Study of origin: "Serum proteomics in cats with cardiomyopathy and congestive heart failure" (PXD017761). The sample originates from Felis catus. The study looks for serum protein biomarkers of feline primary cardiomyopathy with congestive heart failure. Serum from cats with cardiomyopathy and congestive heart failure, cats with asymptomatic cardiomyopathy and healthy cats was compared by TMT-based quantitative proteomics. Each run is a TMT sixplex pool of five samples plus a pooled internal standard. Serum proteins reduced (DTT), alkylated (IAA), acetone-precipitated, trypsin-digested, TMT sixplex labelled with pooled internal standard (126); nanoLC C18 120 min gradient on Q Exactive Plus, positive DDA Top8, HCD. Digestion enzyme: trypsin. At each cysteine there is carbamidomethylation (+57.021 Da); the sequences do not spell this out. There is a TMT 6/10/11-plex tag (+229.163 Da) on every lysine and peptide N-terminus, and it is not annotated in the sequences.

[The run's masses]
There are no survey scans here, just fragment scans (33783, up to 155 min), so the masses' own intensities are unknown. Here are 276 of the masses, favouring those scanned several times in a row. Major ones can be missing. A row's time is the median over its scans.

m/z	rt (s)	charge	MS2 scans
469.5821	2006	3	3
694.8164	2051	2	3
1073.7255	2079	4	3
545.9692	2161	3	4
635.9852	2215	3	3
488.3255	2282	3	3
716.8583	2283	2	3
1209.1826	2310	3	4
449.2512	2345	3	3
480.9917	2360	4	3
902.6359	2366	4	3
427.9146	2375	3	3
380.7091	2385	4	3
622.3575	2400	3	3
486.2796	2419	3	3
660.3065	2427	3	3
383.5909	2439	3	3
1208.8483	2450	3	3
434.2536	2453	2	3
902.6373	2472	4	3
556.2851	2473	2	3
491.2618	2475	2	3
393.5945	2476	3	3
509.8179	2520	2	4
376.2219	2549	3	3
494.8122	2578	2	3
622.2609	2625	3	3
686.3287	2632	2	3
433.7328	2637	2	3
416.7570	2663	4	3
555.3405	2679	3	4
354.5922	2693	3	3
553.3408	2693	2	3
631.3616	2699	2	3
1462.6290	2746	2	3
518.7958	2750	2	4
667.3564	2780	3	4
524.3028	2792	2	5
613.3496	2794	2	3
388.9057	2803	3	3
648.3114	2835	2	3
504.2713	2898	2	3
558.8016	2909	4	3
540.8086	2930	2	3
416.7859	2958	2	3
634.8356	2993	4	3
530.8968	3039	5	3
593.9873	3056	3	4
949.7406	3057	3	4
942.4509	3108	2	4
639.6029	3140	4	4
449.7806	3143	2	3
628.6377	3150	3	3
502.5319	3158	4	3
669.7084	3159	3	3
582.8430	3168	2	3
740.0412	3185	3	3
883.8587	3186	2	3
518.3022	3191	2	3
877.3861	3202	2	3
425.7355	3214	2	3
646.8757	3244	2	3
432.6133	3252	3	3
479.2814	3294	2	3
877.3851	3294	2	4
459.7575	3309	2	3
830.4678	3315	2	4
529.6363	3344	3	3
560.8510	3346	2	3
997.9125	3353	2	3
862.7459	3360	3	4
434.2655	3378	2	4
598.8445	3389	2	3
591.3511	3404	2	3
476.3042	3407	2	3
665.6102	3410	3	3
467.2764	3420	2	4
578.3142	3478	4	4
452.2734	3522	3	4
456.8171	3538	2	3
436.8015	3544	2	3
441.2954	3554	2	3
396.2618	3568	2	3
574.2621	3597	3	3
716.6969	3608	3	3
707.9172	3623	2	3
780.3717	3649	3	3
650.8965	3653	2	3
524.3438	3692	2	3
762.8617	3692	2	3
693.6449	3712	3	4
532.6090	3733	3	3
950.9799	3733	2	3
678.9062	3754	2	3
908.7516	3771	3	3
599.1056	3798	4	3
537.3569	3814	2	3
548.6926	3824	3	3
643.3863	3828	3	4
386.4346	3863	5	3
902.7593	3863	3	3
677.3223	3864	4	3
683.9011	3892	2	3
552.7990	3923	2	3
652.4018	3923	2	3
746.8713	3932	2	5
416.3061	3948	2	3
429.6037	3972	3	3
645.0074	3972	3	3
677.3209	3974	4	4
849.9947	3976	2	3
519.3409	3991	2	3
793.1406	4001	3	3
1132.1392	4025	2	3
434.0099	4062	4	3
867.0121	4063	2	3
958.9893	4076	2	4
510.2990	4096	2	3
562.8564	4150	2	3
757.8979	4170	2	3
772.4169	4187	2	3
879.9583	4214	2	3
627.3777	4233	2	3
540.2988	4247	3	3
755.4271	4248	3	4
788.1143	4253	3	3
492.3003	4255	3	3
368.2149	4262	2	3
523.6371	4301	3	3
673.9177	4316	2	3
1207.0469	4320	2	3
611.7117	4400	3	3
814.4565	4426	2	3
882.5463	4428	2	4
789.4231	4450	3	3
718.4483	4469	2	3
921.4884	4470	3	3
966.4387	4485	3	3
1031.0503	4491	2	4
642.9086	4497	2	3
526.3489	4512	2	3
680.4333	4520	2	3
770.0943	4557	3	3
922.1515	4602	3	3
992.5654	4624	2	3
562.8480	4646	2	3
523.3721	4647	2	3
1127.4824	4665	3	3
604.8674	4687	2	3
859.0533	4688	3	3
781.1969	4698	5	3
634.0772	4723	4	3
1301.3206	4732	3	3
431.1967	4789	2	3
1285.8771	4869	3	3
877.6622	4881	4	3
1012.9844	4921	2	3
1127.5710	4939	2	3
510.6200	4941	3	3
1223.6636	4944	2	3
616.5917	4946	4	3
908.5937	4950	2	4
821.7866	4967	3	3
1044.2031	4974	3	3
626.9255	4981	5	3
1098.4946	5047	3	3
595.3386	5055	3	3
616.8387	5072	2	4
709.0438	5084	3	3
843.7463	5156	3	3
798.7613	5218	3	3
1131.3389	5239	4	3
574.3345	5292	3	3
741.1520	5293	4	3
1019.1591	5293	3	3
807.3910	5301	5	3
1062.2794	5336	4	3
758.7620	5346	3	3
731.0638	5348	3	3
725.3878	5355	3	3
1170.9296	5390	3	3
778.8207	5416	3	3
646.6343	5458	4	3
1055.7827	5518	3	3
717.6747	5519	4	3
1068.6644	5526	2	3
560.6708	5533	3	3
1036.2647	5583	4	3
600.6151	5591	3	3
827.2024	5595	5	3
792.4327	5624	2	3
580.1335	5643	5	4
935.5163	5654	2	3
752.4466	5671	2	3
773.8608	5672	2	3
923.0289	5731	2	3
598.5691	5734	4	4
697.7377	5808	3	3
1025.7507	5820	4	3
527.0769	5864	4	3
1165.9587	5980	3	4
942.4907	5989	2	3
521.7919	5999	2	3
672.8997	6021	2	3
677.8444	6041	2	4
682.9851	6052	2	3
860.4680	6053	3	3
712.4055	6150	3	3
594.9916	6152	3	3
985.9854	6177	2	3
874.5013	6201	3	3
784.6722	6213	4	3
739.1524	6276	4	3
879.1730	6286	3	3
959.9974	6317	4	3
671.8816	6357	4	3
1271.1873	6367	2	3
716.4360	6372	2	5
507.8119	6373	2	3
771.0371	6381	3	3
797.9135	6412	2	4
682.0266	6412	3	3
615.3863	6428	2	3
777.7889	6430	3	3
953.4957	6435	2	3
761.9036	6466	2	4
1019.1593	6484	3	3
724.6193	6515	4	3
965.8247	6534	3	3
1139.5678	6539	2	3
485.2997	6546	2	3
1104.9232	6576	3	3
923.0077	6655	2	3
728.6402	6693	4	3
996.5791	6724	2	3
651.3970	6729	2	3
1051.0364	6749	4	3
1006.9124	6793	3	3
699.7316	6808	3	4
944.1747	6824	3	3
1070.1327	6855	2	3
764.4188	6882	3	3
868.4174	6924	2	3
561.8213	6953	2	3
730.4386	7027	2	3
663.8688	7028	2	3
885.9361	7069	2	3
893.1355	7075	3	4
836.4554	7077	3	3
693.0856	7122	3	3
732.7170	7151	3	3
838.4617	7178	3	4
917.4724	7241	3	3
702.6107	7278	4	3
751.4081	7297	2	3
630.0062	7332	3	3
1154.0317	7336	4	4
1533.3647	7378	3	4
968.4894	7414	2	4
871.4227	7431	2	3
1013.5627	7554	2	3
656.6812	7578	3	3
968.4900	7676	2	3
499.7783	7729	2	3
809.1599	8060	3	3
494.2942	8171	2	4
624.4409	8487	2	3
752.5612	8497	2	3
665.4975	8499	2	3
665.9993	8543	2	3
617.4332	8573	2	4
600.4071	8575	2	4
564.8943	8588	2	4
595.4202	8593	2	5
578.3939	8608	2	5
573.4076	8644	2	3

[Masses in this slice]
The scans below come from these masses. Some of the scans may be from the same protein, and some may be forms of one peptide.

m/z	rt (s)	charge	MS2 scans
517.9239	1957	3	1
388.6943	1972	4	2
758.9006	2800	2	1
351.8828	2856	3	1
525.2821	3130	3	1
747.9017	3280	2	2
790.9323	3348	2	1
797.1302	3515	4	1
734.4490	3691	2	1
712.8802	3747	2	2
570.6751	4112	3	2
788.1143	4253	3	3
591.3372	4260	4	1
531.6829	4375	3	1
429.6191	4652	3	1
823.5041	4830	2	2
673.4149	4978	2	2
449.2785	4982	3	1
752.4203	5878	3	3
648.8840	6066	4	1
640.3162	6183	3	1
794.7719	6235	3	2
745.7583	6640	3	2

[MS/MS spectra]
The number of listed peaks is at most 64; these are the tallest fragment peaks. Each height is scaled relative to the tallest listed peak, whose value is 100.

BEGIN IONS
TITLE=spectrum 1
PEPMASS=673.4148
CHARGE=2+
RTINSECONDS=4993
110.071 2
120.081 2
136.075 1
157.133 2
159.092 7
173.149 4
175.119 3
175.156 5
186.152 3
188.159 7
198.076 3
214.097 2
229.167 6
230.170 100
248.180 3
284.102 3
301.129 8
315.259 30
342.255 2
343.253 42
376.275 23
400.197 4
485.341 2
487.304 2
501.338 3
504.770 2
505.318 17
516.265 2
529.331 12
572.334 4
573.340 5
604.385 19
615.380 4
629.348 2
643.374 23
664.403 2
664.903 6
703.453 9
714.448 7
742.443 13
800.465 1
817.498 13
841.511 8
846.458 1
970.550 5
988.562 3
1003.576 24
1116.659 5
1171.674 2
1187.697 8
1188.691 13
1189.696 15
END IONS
Suggested sequence: IWNVVEK - 99%
Source protein: Complement C3 (C3, A0ABI8ASN1)
Peaks accounted for:
230.170	whole tag
343.253	b1
315.259	a1
1003.576	y6
376.275	y1
643.374	b3
604.385	y3
505.318	y2
742.443	b4
817.498	y5
529.331	b2
703.453	y4
301.129	internal-WN
841.511	b5
159.092	W immonium
714.448	a4
664.903	precursor-NH3^2
970.550	b6
400.197	internal-WNV
615.380	a3
501.338	a2
664.403	precursor-H2O^2
487.304	y2-H2O
800.465	y5-NH3

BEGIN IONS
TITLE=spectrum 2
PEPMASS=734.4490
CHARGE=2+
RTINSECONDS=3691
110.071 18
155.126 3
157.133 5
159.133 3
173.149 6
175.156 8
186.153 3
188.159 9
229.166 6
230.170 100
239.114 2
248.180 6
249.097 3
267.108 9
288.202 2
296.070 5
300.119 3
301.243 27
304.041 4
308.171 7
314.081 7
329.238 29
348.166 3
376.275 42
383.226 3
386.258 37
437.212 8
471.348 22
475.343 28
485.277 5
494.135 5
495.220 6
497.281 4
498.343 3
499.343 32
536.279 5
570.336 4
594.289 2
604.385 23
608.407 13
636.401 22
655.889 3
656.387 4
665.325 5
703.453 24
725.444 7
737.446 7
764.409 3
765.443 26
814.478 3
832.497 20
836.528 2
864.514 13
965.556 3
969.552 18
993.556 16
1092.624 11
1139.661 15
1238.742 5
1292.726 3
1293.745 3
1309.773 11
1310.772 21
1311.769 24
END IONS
Suggested sequence: VGLHEVEVK - 99%
Source protein: Complement C3 (C3, A0ABI8ASN1)
Peaks accounted for:
230.170	whole tag
376.275	y1
386.258	b2
499.343	b3
329.238	b1
475.343	y2
301.243	a1
765.443	b5
703.453	y4
604.385	y3
471.348	a3
636.401	b4
832.497	y5
969.552	y6
110.071	H immonium
993.556	b7
1139.661	y8
608.407	a4
864.514	b6
1092.624	b8
267.108	internal-HE
437.212	internal-GLHE
308.171	internal-GLH
737.446	a5
725.444	precursor-H2O^2
495.220	internal-HEVE
485.277	y6^2
570.336	y8^2
497.281	b7^2
383.226	b5^2
814.478	y5-H2O
965.556	a7
249.097	internal-HE-H2O
239.114	internal-HE-CO

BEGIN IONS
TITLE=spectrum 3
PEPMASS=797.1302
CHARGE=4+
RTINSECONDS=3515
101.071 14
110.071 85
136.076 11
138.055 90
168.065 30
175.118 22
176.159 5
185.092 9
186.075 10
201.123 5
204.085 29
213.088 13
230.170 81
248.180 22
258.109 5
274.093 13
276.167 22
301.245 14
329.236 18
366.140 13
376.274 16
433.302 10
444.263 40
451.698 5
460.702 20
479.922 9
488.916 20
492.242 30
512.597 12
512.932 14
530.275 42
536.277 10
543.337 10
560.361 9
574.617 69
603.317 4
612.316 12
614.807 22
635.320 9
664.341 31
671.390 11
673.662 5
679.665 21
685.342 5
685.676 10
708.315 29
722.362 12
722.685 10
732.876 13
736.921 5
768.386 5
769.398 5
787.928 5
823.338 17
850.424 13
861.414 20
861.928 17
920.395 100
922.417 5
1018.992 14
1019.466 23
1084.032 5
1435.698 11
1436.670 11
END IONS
Suggested sequence: GQN(deam)GVQREEVHAADLSDQVPDTDSETR at M+2 - 80%
Source protein: Complement C3 (C3, A0ABI8ASN1), if the peptide is right
Peaks accounted for:
920.395	y8
110.071	H immonium
230.170	whole tag
574.617	b14^3
530.275	b3
664.341	b10^2
492.242	y4
708.315	y6
1019.466	y9
175.118	y1
614.807	b9^2
276.167	y2
679.665	b17^3
861.414	b14^2
488.916	b11^3
460.702	y8^2
823.338	y7
101.071	Q immonium
1018.992	b17^2
512.932	b12^3 iso1
213.088	internal-PD
732.876	b11^2
612.316	b15^3
722.362	b18^3
512.597	b12^3
536.277	b13^3
185.092	internal-PD-CO
201.123	internal-LS
451.698	y8-H2O^2
258.109	internal-AAD
768.386	b12^2

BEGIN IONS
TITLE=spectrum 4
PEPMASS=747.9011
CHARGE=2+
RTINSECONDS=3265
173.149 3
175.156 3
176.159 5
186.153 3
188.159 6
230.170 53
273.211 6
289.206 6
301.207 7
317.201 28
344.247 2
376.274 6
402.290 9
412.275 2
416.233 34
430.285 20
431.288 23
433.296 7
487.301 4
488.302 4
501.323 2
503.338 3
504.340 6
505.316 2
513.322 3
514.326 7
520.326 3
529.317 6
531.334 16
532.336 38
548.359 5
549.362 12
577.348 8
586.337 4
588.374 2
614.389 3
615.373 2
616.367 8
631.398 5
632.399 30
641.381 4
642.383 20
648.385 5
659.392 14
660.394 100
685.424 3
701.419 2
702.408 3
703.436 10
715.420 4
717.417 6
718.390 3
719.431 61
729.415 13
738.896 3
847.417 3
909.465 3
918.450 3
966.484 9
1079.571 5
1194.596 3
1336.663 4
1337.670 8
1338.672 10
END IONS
Suggested sequence: ADIGCTAGSGK - 99%
Source protein: Complement C3 (C3, A0ABI8ASN1)
Peaks accounted for:
230.170	whole tag
416.233	b2
966.484	y8
577.348	y4
301.207	b1
433.296	y2
273.211	a1
529.317	b3
376.274	y1
648.385	y5
1079.571	y9
586.337	b4
738.896	precursor-H2O^2
918.450	b7
520.326	y3
847.417	b6
1194.596	y10
909.465	y7
501.323	a3

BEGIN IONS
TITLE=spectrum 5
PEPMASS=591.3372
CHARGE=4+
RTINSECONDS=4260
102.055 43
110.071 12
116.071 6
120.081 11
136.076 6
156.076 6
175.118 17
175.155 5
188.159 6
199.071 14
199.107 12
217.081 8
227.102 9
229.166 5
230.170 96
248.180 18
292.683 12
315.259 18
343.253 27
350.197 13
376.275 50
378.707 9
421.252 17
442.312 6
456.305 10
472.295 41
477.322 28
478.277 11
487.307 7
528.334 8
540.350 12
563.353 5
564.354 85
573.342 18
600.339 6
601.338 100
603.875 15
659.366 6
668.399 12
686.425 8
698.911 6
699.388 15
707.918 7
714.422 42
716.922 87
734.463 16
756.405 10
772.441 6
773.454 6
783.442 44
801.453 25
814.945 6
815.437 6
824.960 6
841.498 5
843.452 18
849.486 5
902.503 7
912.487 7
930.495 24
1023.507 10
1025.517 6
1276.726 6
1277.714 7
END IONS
Suggested sequence: IEELSEPEKDGISTK - 99%
Source protein: Complement C3 (C3, A0ABI8ASN1)
Peaks accounted for:
601.338	b3
230.170	whole tag
716.922	y9^2
564.354	y3
376.275	y1
783.442	b5-H2O
102.055	E immonium
714.422	b4
472.295	b2
477.322	y2
343.253	b1
801.453	b5
930.495	b6
315.259	a1
573.342	a3
843.452	b11^2
734.463	y5
603.875	y7^2
699.388	internal-PEKD
199.071	internal-SE-H2O
668.399	y8^2
199.107	internal-EP-CO
756.405	internal-PEKDG
227.102	internal-EP
217.081	internal-SE
686.425	a4
912.487	b6-H2O
902.503	a6
707.918	y9-H2O^2
487.307	internal-EK
814.945	b10^2
773.454	a5
824.960	y11^2
772.441	y10-H2O^2
849.486	y6

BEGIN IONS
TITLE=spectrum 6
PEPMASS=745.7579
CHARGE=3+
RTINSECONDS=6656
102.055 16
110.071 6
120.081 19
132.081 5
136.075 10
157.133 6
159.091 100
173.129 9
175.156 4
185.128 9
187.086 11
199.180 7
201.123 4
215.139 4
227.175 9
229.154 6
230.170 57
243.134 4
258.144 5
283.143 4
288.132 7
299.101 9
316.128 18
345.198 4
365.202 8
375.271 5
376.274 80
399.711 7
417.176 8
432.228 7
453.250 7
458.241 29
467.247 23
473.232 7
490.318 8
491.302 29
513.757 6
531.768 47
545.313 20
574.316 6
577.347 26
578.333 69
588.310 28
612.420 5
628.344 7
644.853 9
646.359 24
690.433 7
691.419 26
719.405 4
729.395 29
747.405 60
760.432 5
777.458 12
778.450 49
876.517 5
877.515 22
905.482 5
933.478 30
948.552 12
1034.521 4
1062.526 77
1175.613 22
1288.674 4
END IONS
Suggested sequence: DSITTWEILAVSLSNK - 99%
Source protein: Complement C3 (C3, A0ABI8ASN1)
Peaks accounted for:
159.091	W immonium
376.274	y1
1062.526	b7
747.405	b5
230.170	whole tag
933.478	b6
729.395	b5-H2O
577.347	y3
646.359	b4
1175.613	b8
545.313	b3
316.128	internal-WE
102.055	E immonium
777.458	y5
173.129	internal-SI-CO
185.128	internal-LA
227.175	internal-IL
417.176	internal-TWE
490.318	y2
288.132	internal-TW
628.344	b4-H2O
432.228	b2
690.433	y4
199.180	internal-IL-CO
157.133	internal-LA-CO
760.432	y5-NH3
258.144	internal-AVS
201.123	internal-SI
345.198	b1
215.139	internal-IT
243.134	internal-EI

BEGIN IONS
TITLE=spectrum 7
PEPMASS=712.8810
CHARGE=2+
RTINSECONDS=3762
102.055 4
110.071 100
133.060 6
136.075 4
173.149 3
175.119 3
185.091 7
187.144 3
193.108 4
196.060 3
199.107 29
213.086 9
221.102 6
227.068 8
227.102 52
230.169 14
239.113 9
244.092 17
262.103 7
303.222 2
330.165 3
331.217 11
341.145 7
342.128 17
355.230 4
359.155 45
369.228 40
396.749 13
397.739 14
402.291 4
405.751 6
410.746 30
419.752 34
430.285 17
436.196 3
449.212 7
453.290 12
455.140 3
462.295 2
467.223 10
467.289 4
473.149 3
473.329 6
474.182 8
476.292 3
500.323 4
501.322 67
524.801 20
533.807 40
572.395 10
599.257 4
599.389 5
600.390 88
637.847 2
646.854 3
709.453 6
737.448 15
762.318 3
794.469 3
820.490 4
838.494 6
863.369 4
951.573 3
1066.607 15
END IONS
Suggested sequence: TVAVHTLDPEN - 99%
Source protein: Complement C3 (C3, A0ABI8ASN1)
Peaks accounted for:
110.071	H immonium
600.390	b4
501.322	b3
227.102	internal-PE
359.155	y3
533.807	b8^2
369.228	b5^2
419.752	b6^2
410.746	b6-H2O^2
199.107	internal-PE-CO
524.801	b8-H2O^2
342.128	y3-NH3
244.092	y2-H2O
430.285	b2
737.448	b5
1066.607	b8
230.169	whole tag
331.217	b1
467.223	internal-HTLD
572.395	a4
213.086	internal-DP
239.113	internal-HT
474.182	y4
185.091	internal-DP-CO
341.145	y3-H2O
262.103	y2
838.494	b6
473.329	a3
709.453	a5
133.060	y1
221.102	internal-HT-H2O
402.291	a2
102.055	E immonium
467.289	b7-H2O^2
820.490	b6-H2O
646.854	b10^2
476.292	b7^2
330.165	internal-TLD
951.573	b7
637.847	b10-H2O^2
303.222	a1

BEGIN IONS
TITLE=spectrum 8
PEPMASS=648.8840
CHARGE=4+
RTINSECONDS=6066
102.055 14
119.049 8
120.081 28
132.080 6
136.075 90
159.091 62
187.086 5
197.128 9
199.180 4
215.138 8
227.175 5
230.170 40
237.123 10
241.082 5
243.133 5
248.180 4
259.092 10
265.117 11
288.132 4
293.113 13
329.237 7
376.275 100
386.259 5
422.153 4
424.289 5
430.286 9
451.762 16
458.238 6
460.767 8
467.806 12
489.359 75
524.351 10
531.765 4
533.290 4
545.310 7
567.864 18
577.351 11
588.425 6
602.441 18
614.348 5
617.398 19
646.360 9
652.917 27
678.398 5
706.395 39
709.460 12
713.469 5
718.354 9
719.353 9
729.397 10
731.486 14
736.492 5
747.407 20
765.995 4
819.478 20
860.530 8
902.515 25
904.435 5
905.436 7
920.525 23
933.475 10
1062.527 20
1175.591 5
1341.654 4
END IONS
Compared with scan 6, this peptide measures about 357.26 Da heavier. Recurring here: that scan's b3, b4, b5, b7 and y1.
Suggested sequence: DSITTWEILAVSLSNKK - 99%
Source protein: Complement C3 (C3, A0ABI8ASN1)
Peaks accounted for:
376.275	y1
159.091	W immonium
230.170	whole tag
652.917	y8^2
747.407	b5
1062.527	b7
617.398	y7^2
567.864	y6^2
102.055	E immonium
467.806	y4^2
709.460	y9^2
729.397	b5-H2O
524.351	y5^2
646.360	b4
545.310	b3
424.289	y3^2
765.995	y10^2
Likely also present: VTFELTYEELLK, charge 3, m/z 648.38; its peaks: b2 430.286, y2 489.359, b3 577.351, y3 602.441, b4 706.395, y4 731.486, b5 819.478, y5 860.530, b6 920.525

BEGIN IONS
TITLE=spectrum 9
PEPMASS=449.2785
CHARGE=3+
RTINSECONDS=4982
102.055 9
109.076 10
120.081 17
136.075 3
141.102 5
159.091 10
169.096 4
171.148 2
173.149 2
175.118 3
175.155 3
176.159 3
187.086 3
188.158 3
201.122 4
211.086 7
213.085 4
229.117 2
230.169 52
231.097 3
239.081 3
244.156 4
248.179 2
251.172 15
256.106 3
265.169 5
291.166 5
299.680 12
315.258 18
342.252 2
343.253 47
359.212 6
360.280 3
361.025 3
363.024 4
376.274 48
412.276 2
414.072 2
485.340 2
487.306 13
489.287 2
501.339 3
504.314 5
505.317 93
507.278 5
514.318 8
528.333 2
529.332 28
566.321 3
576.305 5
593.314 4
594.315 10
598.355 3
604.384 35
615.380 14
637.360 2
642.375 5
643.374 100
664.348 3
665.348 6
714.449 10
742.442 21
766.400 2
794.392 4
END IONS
The same neutral mass as scan 1, at another charge and at about the same time. Recurring here: scan 1's b1, b2, b3, b4, y1, y2 and y3.
Suggested sequence: IWNVVEK - 99%
Source protein: Complement C3 (C3, A0ABI8ASN1)
Peaks accounted for:
643.374	b3
505.317	y2
230.169	whole tag
376.274	y1
343.253	b1
604.384	y3
529.332	b2
742.442	b4
315.258	a1
615.380	a3
487.306	y2-H2O
714.449	a4
159.091	W immonium
102.055	E immonium
201.122	internal-VE-CO
244.156	y2-H2O^2
501.339	a2
229.117	internal-VE

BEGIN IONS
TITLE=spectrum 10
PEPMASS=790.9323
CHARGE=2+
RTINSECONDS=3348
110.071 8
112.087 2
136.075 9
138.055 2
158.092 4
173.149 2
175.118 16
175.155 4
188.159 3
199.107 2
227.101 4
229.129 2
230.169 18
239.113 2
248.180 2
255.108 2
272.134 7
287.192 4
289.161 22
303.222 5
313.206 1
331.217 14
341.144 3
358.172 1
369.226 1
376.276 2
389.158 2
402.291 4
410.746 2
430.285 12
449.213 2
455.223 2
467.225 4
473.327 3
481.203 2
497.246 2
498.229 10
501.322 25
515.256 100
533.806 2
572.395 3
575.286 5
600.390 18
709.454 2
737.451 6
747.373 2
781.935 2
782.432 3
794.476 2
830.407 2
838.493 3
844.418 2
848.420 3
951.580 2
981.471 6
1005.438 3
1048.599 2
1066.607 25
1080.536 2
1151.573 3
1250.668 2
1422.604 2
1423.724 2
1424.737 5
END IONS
Compared with scan 7, the neutral mass is about 156.10 Da heavier. The peaks in common include scan 7's b2, b3, b4, b5, b6, b7, b8 and b8^2. Moved by the same mass: scan 7's y1 to 289.161 (y2 here), y3 to 515.256 (y4 here).
Suggested sequence: TVAVHTLDPENR - 99%
Source protein: Complement C3 (C3, A0ABI8ASN1)
Peaks accounted for:
515.256	y4
1066.607	b8
501.322	b3
289.161	y2
600.390	b4
230.169	whole tag
175.118	y1
331.217	b1
430.285	b2
498.229	y4-NH3
110.071	H immonium
272.134	y2-NH3
981.471	y8
737.451	b5
303.222	a1
467.225	internal-HTLD
227.101	internal-PE
158.092	y1-NH3
402.291	a2
572.395	a4
1151.573	y10
838.493	b6
473.327	a3
341.144	internal-PEN
112.087	R-NH3 immonium
844.418	y7
497.246	y4-H2O
533.806	b8^2
239.113	internal-HT
1048.599	b8-H2O
1080.536	y9
199.107	internal-PE-CO
709.454	a5
410.746	b6-H2O^2
951.580	b7
Likely also present: TEDTATYYCAR, charge 2, m/z 790.36; its peaks: b3 575.286, b5 747.373, b6 848.420, y8 1005.438

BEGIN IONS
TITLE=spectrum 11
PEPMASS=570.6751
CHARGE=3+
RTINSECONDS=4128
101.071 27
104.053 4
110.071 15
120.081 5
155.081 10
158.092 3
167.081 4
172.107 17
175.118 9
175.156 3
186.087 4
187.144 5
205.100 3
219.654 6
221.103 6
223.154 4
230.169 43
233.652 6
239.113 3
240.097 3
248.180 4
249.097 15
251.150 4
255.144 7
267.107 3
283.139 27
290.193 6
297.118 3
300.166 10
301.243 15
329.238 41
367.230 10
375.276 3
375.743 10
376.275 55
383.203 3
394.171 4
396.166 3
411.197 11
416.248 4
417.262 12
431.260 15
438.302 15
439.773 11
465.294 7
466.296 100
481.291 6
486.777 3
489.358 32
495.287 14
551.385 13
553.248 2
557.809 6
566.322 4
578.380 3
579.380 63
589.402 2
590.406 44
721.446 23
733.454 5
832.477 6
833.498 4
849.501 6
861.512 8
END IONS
Suggested sequence: VHLPGQQMTLK - 99%
Source protein: Complement C3 (C3, A0ABI8ASN1)
Peaks accounted for:
466.296	b2
579.380	b3
376.275	y1
590.406	y3
230.169	whole tag
329.238	b1
489.358	y2
283.139	internal-PGQ
101.071	Q immonium
721.446	y4
431.260	b6^2
110.071	H immonium
301.243	a1
438.302	a2
495.287	b7^2
551.385	a3
411.197	internal-PGQQ
155.081	internal-PG
367.230	b5^2
861.512	b6
849.501	y5
832.477	y5-NH3
290.193	b3^2
233.652	b2^2
557.809	y8-NH3^2
733.454	b5
416.248	y5-H2O^2
104.053	M immonium
566.322	y8^2
223.154	internal-HL-CO
186.087	internal-GQ
251.150	internal-HL
486.777	b7-NH3^2
158.092	internal-GQ-CO

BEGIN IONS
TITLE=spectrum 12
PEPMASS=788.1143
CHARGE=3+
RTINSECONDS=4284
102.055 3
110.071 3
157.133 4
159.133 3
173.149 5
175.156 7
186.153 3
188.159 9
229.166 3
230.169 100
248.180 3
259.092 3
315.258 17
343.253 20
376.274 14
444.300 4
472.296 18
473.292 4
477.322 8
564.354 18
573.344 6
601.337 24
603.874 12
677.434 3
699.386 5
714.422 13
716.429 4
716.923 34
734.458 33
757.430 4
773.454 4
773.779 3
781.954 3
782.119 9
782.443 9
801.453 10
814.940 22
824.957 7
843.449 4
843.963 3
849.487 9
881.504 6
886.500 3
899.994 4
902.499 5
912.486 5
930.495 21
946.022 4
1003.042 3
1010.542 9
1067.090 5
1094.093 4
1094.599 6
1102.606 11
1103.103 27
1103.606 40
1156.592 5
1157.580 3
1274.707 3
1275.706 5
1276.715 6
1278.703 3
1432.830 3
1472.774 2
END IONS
Same neutral mass as scan 5, at another charge and at about the same time. Shared peaks include scan 5's y1, y2, y3, y5, y6, y7^2, y9^2 and y11^2.
Suggested sequence: IEELSEPEKDGISTK - 99%
Source protein: Complement C3 (C3, A0ABI8ASN1)
Peaks accounted for:
230.169	whole tag
716.923	y9^2
734.458	y5
601.337	b3
814.940	b10^2
930.495	b6
343.253	b1
564.354	y3
472.296	b2
315.258	a1
376.274	y1
714.422	b4
603.874	y7^2
801.453	b5
849.487	y6
782.443	precursor-NH3^3
1010.542	y14^2
477.322	y2
824.957	y11^2
573.344	a3
881.504	y12^2
699.386	internal-PEKD
902.499	a6
1156.592	b8
912.486	b6-H2O
946.022	y13^2
899.994	b12^2
773.454	a5
757.430	b9^2
444.300	a2
473.292	internal-KD
843.449	b11^2
1432.830	y9
677.434	y4
259.092	internal-EE
102.055	E immonium

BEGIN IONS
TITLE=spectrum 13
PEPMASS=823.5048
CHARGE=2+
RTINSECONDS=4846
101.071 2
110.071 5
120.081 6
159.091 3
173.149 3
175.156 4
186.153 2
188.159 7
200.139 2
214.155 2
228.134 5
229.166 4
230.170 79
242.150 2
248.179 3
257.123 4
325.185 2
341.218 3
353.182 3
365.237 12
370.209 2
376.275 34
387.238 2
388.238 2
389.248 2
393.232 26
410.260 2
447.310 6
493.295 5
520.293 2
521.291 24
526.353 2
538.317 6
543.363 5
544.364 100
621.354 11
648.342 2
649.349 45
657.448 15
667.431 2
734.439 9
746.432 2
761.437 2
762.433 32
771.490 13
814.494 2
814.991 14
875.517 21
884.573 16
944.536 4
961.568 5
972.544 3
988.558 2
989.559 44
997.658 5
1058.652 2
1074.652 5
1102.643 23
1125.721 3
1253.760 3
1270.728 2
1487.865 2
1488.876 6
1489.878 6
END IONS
Suggested sequence: YQQILNIPAK - 99%
Source protein: Complement C3 (C3, A0ABI8ASN1)
Peaks accounted for:
544.364	y3
230.170	whole tag
649.349	b3
989.559	b6
376.275	y1
762.433	b4
393.232	b1
521.291	b2
1102.643	b7
875.517	b5
884.573	y6
657.448	y4
814.991	precursor-NH3^2
771.490	y5
365.237	a1
621.354	a3
734.439	a4
447.310	y2
997.658	y7
493.295	a2
228.134	internal-LN
1074.652	a7
961.568	a6
257.123	internal-QQ
1125.721	y8
341.218	internal-ILN
101.071	Q immonium
325.185	internal-NIP
242.150	internal-QI
814.494	precursor-H2O^2
370.209	internal-QQI
200.139	internal-LN-CO
526.353	y3-H2O
214.155	internal-QI-CO
1270.728	b9

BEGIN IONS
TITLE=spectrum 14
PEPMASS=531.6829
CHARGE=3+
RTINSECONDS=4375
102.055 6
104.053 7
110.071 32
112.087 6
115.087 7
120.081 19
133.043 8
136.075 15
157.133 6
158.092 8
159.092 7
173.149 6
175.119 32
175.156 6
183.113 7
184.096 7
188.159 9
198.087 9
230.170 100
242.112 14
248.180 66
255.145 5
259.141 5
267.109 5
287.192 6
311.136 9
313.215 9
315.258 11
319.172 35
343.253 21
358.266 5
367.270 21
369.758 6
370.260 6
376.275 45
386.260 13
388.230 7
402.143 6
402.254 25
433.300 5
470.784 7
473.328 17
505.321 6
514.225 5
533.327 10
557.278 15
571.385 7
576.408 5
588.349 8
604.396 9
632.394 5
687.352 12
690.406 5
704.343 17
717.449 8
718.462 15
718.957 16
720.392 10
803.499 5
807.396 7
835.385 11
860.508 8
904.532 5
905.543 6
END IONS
Suggested sequence: GVFVLN(deam)KK - 98%
Source protein: Complement C3 (C3, A0ABI8ASN1)
Peaks accounted for:
230.170	whole tag
376.275	y1
367.270	y2^2
120.081	F immonium
386.260	b2
533.327	b3
604.396	y6^2
860.508	b6
287.192	b1
358.266	a2
632.394	b4

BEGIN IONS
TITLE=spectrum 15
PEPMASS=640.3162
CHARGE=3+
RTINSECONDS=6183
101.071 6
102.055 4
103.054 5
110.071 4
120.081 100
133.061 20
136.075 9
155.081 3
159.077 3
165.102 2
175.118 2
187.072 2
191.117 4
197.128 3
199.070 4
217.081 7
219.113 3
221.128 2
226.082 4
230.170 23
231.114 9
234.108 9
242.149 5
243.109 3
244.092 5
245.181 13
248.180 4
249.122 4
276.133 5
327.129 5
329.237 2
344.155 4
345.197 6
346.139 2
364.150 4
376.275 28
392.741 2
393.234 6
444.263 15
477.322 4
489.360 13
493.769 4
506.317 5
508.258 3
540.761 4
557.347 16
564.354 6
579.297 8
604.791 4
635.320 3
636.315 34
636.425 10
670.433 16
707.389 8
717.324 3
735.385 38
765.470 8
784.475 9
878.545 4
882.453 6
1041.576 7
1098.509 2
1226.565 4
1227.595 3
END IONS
Suggested sequence: DYAGVFTDAGLAFQTN - 99%
Source protein: Complement C3 (C3, A0ABI8ASN1)
Peaks accounted for:
120.081	F immonium
735.385	b5
636.315	b4
230.170	whole tag
133.061	y1
231.114	internal-FT-H2O
234.108	y2
136.075	Y immonium
707.389	a5
579.297	b3
217.081	y2-NH3
882.453	b6
101.071	Q immonium
345.197	b1
242.149	internal-AGL
244.092	internal-DAG
276.133	internal-FQ
344.155	y3-H2O
191.117	internal-AF-CO
364.150	internal-FTD
249.122	internal-FT
508.258	b2
219.113	internal-AF
159.077	internal-DA-CO
346.139	internal-FTD-H2O
221.128	internal-FT-CO
187.072	internal-DA

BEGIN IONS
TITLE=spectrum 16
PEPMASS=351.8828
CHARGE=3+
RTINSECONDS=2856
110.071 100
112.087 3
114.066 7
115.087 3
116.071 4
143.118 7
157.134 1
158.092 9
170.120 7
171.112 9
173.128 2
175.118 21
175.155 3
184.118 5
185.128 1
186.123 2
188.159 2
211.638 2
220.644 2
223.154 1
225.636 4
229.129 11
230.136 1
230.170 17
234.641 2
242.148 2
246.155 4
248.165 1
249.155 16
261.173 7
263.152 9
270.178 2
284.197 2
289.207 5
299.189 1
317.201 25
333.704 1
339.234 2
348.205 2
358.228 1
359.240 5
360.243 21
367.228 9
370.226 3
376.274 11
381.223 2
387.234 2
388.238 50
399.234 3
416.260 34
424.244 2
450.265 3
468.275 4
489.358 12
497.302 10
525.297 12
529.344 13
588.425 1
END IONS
Suggested sequence: SAHLGLAR - 99%
Source protein: Complement C3 (C3, A0ABI8ASN1)
Peaks accounted for:
110.071	H immonium
388.238	b2
416.260	y4
317.201	b1
175.118	y1
360.243	a2
230.170	whole tag
529.344	y5
525.297	b3
229.129	y2-NH3
497.302	a3
158.092	y1-NH3
171.112	internal-LG
263.152	b3^2
143.118	internal-LG-CO
289.207	a1
359.240	y3
246.155	y2
399.234	y4-NH3
370.226	b2-H2O
112.087	R-NH3 immonium
348.205	b5^2
242.148	internal-GLA
284.197	internal-LGL
185.128	internal-LA
157.134	internal-LA-CO
333.704	y6^2

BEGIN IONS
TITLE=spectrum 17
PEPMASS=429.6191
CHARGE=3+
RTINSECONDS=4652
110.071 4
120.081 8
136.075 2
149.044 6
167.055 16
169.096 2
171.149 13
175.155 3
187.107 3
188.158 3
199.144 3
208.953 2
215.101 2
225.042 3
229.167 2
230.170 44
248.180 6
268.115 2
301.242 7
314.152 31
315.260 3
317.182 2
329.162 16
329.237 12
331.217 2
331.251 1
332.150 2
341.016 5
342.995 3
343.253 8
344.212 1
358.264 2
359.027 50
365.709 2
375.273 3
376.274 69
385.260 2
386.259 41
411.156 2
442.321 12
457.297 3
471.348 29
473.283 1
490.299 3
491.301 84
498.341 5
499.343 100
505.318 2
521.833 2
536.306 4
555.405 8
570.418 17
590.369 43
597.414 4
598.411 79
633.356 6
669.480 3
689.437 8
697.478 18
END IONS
Suggested sequence: VGLVVVDK - 99%
Source protein: Complement C3 (C3, A0ABI8ASN1)
Peaks accounted for:
499.343	b3
491.301	y2
598.411	b4
376.274	y1
230.170	whole tag
590.369	y3
386.259	b2
471.348	a3
697.478	b5
570.418	a4
171.149	internal-VV-CO
329.237	b1
689.437	y4
301.242	a1
199.144	internal-VV
187.107	internal-VD-CO
669.480	a5
215.101	internal-VD
358.264	a2

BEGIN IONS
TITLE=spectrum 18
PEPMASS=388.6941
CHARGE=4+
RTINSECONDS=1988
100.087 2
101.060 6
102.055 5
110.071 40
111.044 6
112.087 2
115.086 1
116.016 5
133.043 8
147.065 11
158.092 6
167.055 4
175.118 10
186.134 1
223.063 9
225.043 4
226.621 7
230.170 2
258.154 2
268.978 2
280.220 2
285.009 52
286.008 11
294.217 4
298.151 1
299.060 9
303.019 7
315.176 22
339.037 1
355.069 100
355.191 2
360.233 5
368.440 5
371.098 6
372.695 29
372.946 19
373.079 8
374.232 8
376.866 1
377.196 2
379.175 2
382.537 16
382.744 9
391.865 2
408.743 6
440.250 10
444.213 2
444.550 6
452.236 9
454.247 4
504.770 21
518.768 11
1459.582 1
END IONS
Suggested sequence: KCCEHGM(ox)R - 98%
Source protein: Complement C3 (C3, A0ABI8ASN1)
Peaks accounted for:
110.071	H immonium
372.695	precursor-CH4SO^4
315.176	y3-CH4SO
372.946	precursor-CH4SO^4 iso1
518.768	b4^2
175.118	y1
452.236	y4-CH4SO
374.232	b2^2
133.043	C(cam) immonium
158.092	y1-NH3
102.055	E immonium
294.217	b1^2
454.247	b3^2
230.170	whole tag
379.175	y3
258.154	y2-CH4SO
112.087	R-NH3 immonium
391.865	b5^3

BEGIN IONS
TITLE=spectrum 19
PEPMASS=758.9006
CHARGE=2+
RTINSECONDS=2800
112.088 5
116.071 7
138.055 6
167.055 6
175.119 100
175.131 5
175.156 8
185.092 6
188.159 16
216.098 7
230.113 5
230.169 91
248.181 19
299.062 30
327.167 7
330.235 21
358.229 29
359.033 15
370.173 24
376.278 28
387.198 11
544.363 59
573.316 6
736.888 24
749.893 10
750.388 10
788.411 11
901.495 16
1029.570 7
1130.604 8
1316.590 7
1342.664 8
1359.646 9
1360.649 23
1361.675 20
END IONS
Suggested sequence: QTNTNLQTPDR - 99%
Source protein: Complement C3 (C3, A0ABI8ASN1)
Peaks accounted for:
175.119	y1
230.169	whole tag
358.229	b1
370.173	y3-NH3
330.235	a1
901.495	b6
387.198	y3
788.411	b5
750.388	precursor-NH3^2
749.893	precursor-H2O^2
1342.664	b10
1130.604	b8
327.167	internal-QTP
1029.570	b7
573.316	b3
112.088	R-NH3 immonium

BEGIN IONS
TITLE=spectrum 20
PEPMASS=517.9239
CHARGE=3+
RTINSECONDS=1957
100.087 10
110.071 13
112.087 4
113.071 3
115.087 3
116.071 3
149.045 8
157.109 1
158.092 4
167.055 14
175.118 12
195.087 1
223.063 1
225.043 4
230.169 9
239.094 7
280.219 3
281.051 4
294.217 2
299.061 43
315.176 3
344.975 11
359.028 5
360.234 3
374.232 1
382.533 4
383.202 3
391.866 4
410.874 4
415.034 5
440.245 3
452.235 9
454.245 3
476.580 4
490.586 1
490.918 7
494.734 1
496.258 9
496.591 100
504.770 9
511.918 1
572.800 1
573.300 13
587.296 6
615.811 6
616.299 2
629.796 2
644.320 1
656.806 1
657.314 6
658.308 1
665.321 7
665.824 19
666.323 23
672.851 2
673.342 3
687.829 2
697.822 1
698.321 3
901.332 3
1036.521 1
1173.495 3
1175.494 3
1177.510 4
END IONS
The same neutral mass as scan 18, at another charge. Shared peaks include that scan's b1^2, b2^2, b3^2 and y1.
Suggested sequence: KCCEHGM(ox)R - 90%
Source protein: Complement C3 (C3, A0ABI8ASN1)
Peaks accounted for:
496.591	precursor-CH4SO^3
110.071	H immonium
175.118	y1
452.235	y4-CH4SO
230.169	whole tag
587.296	b5^2
615.811	b6^2
158.092	y1-NH3
112.087	R-NH3 immonium
454.245	b3^2
315.176	y3-CH4SO
901.332	y7-CH4SO
294.217	b1^2
374.232	b2^2
157.109	y1-H2O
1036.521	b4
511.918	precursor-H2O^3

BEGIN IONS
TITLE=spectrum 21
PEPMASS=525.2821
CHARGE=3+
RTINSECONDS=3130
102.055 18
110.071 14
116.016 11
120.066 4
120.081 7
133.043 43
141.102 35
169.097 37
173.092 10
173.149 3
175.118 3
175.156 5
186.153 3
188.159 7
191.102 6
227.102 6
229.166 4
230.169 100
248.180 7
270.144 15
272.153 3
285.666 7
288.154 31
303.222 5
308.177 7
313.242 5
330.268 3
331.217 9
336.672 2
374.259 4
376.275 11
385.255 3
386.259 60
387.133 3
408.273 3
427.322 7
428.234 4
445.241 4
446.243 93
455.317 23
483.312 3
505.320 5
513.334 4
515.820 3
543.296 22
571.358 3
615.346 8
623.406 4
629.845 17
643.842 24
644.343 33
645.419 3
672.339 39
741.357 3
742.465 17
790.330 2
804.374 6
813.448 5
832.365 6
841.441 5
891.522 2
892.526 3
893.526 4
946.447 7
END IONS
Suggested sequence: TDPECPKPAT - 99%
Source protein: Complement C3 (C3, A0ABI8ASN1)
Peaks accounted for:
230.169	whole tag
446.243	b2
133.043	C(cam) immonium
672.339	b4
644.343	a4
288.154	y3
643.842	b7^2
543.296	b3
102.055	y1-H2O
742.465	y5
270.144	y3-H2O
173.092	y2-H2O
331.217	b1
615.346	internal-CPK
832.365	b5
191.102	y2
804.374	a5
841.441	internal-PECPK
303.222	a1
623.406	internal-PKPA
120.066	y1
428.234	b2-H2O
387.133	internal-PEC

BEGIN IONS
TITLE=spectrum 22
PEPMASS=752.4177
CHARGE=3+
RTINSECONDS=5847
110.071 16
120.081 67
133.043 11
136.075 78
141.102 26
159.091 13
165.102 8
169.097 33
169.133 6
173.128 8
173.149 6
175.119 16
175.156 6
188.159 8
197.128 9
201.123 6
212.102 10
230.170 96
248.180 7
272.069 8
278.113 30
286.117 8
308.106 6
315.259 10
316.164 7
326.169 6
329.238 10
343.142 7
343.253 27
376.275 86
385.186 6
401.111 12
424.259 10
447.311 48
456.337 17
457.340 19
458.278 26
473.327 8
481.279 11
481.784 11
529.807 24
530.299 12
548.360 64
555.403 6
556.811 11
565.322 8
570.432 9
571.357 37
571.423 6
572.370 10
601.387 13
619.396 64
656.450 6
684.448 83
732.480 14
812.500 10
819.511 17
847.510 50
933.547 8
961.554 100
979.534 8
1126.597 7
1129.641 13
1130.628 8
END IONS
Suggested sequence: VELLYNPAFCSLATAK - 99%
Source protein: Complement C3 (C3, A0ABI8ASN1)
Peaks accounted for:
961.554	b6
230.170	whole tag
376.275	y1
684.448	b4
136.075	Y immonium
120.081	F immonium
548.360	y3
619.396	y4
847.510	b5
447.311	y2
169.097	internal-PA
278.113	internal-YN
458.278	b2
141.102	internal-PA-CO
819.511	y6
732.480	y5
601.387	y4-H2O
1129.641	b8
133.043	C(cam) immonium
329.238	b1
212.102	internal-NP
979.534	y7
173.128	internal-SL-CO
316.164	internal-PAF
201.123	internal-SL
656.450	a4
308.106	internal-FC

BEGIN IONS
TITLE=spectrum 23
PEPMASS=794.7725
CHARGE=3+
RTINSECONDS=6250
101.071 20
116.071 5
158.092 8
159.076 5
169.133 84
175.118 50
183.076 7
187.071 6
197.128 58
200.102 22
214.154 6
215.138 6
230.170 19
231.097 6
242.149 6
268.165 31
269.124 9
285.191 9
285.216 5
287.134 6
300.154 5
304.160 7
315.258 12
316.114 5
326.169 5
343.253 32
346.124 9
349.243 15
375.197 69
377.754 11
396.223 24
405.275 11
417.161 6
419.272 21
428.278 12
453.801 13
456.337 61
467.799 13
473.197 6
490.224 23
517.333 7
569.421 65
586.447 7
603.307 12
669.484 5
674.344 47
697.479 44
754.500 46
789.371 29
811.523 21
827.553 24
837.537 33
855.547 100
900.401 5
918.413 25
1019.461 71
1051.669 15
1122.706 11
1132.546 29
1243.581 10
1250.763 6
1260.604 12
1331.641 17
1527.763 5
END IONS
Suggested sequence: ILLQGTPVAQLTEDAIDAER - 99%
Source protein: Complement C3 (C3, A0ABI8ASN1)
Peaks accounted for:
855.547	b6
169.133	internal-PV-CO
1019.461	y9
375.197	y3
569.421	b3
456.337	b2
197.128	internal-PV
175.118	y1
674.344	y6
754.500	b5
697.479	b4
837.537	b6-H2O
343.253	b1
268.165	internal-PVA
789.371	y7
1132.546	y10
918.413	y8
396.223	internal-PVAQ
827.553	a6
490.224	y4
200.102	internal-AQ
101.071	Q immonium
230.170	whole tag
1331.641	y12
1051.669	b8
1260.604	y11
315.258	a1
603.307	y5
1122.706	b9
1243.581	y11-NH3
346.124	internal-TED
158.092	y1-NH3
304.160	y2
287.134	y2-NH3
1250.763	b10
242.149	internal-LQ
187.071	internal-DA
417.161	internal-TEDA
473.197	y4-NH3
231.097	internal-TE
214.154	internal-LQ-CO
215.138	internal-LT
316.114	internal-EDA
300.154	internal-DAI
1527.763	y14
159.076	internal-GT
900.401	y8-H2O
669.484	a4

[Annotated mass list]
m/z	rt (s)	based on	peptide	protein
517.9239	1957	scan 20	KCCEHGM(ox)R	Complement C3 (A0ABI8ASN1)
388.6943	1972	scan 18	KCCEHGM(ox)R	Complement C3 (A0ABI8ASN1)
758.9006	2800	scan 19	QTNTNLQTPDR	Complement C3 (A0ABI8ASN1)
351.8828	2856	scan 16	SAHLGLAR	Complement C3 (A0ABI8ASN1)
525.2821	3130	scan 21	TDPECPKPAT	Complement C3 (A0ABI8ASN1)
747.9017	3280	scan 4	ADIGCTAGSGK	Complement C3 (A0ABI8ASN1)
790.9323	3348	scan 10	TVAVHTLDPENR	Complement C3 (A0ABI8ASN1)
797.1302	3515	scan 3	GQN(deam)GVQREEVHAADLSDQVPDTDSETR at M+2 (uncertain)	Complement C3 (A0ABI8ASN1), if the peptide is right
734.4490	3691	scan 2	VGLHEVEVK	Complement C3 (A0ABI8ASN1)
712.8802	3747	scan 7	TVAVHTLDPEN	Complement C3 (A0ABI8ASN1)
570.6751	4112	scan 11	VHLPGQQMTLK	Complement C3 (A0ABI8ASN1)
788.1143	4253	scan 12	IEELSEPEKDGISTK	Complement C3 (A0ABI8ASN1)
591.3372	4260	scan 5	IEELSEPEKDGISTK	Complement C3 (A0ABI8ASN1)
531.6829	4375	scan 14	GVFVLN(deam)KK	Complement C3 (A0ABI8ASN1)
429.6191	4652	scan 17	VGLVVVDK	Complement C3 (A0ABI8ASN1)
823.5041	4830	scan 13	YQQILNIPAK	Complement C3 (A0ABI8ASN1)
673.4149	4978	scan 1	IWNVVEK	Complement C3 (A0ABI8ASN1)
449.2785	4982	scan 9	IWNVVEK	Complement C3 (A0ABI8ASN1)
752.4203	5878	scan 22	VELLYNPAFCSLATAK	Complement C3 (A0ABI8ASN1)
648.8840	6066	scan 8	DSITTWEILAVSLSNKK	Complement C3 (A0ABI8ASN1)
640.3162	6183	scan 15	DYAGVFTDAGLAFQTN	Complement C3 (A0ABI8ASN1)
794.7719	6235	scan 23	ILLQGTPVAQLTEDAIDAER	Complement C3 (A0ABI8ASN1)
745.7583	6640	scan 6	DSITTWEILAVSLSNK	Complement C3 (A0ABI8ASN1)

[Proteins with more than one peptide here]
- Scans 1, 2, 4, 5, 6, 7, 8, 9, 10, 11, 12, 13, 14, 15, 16, 17, 18, 19, 20, 21, 22 and 23: 19 peptides of Complement C3 (C3, A0ABI8ASN1). These scans cover residues 575-585, 594-609, 617-668, 693-700, 742-749, 776-790, 798-814, 865-880, 883-892, 906-914, 942-953 and 981-1000 of its 1741 residues. Scan 3 may belong here too.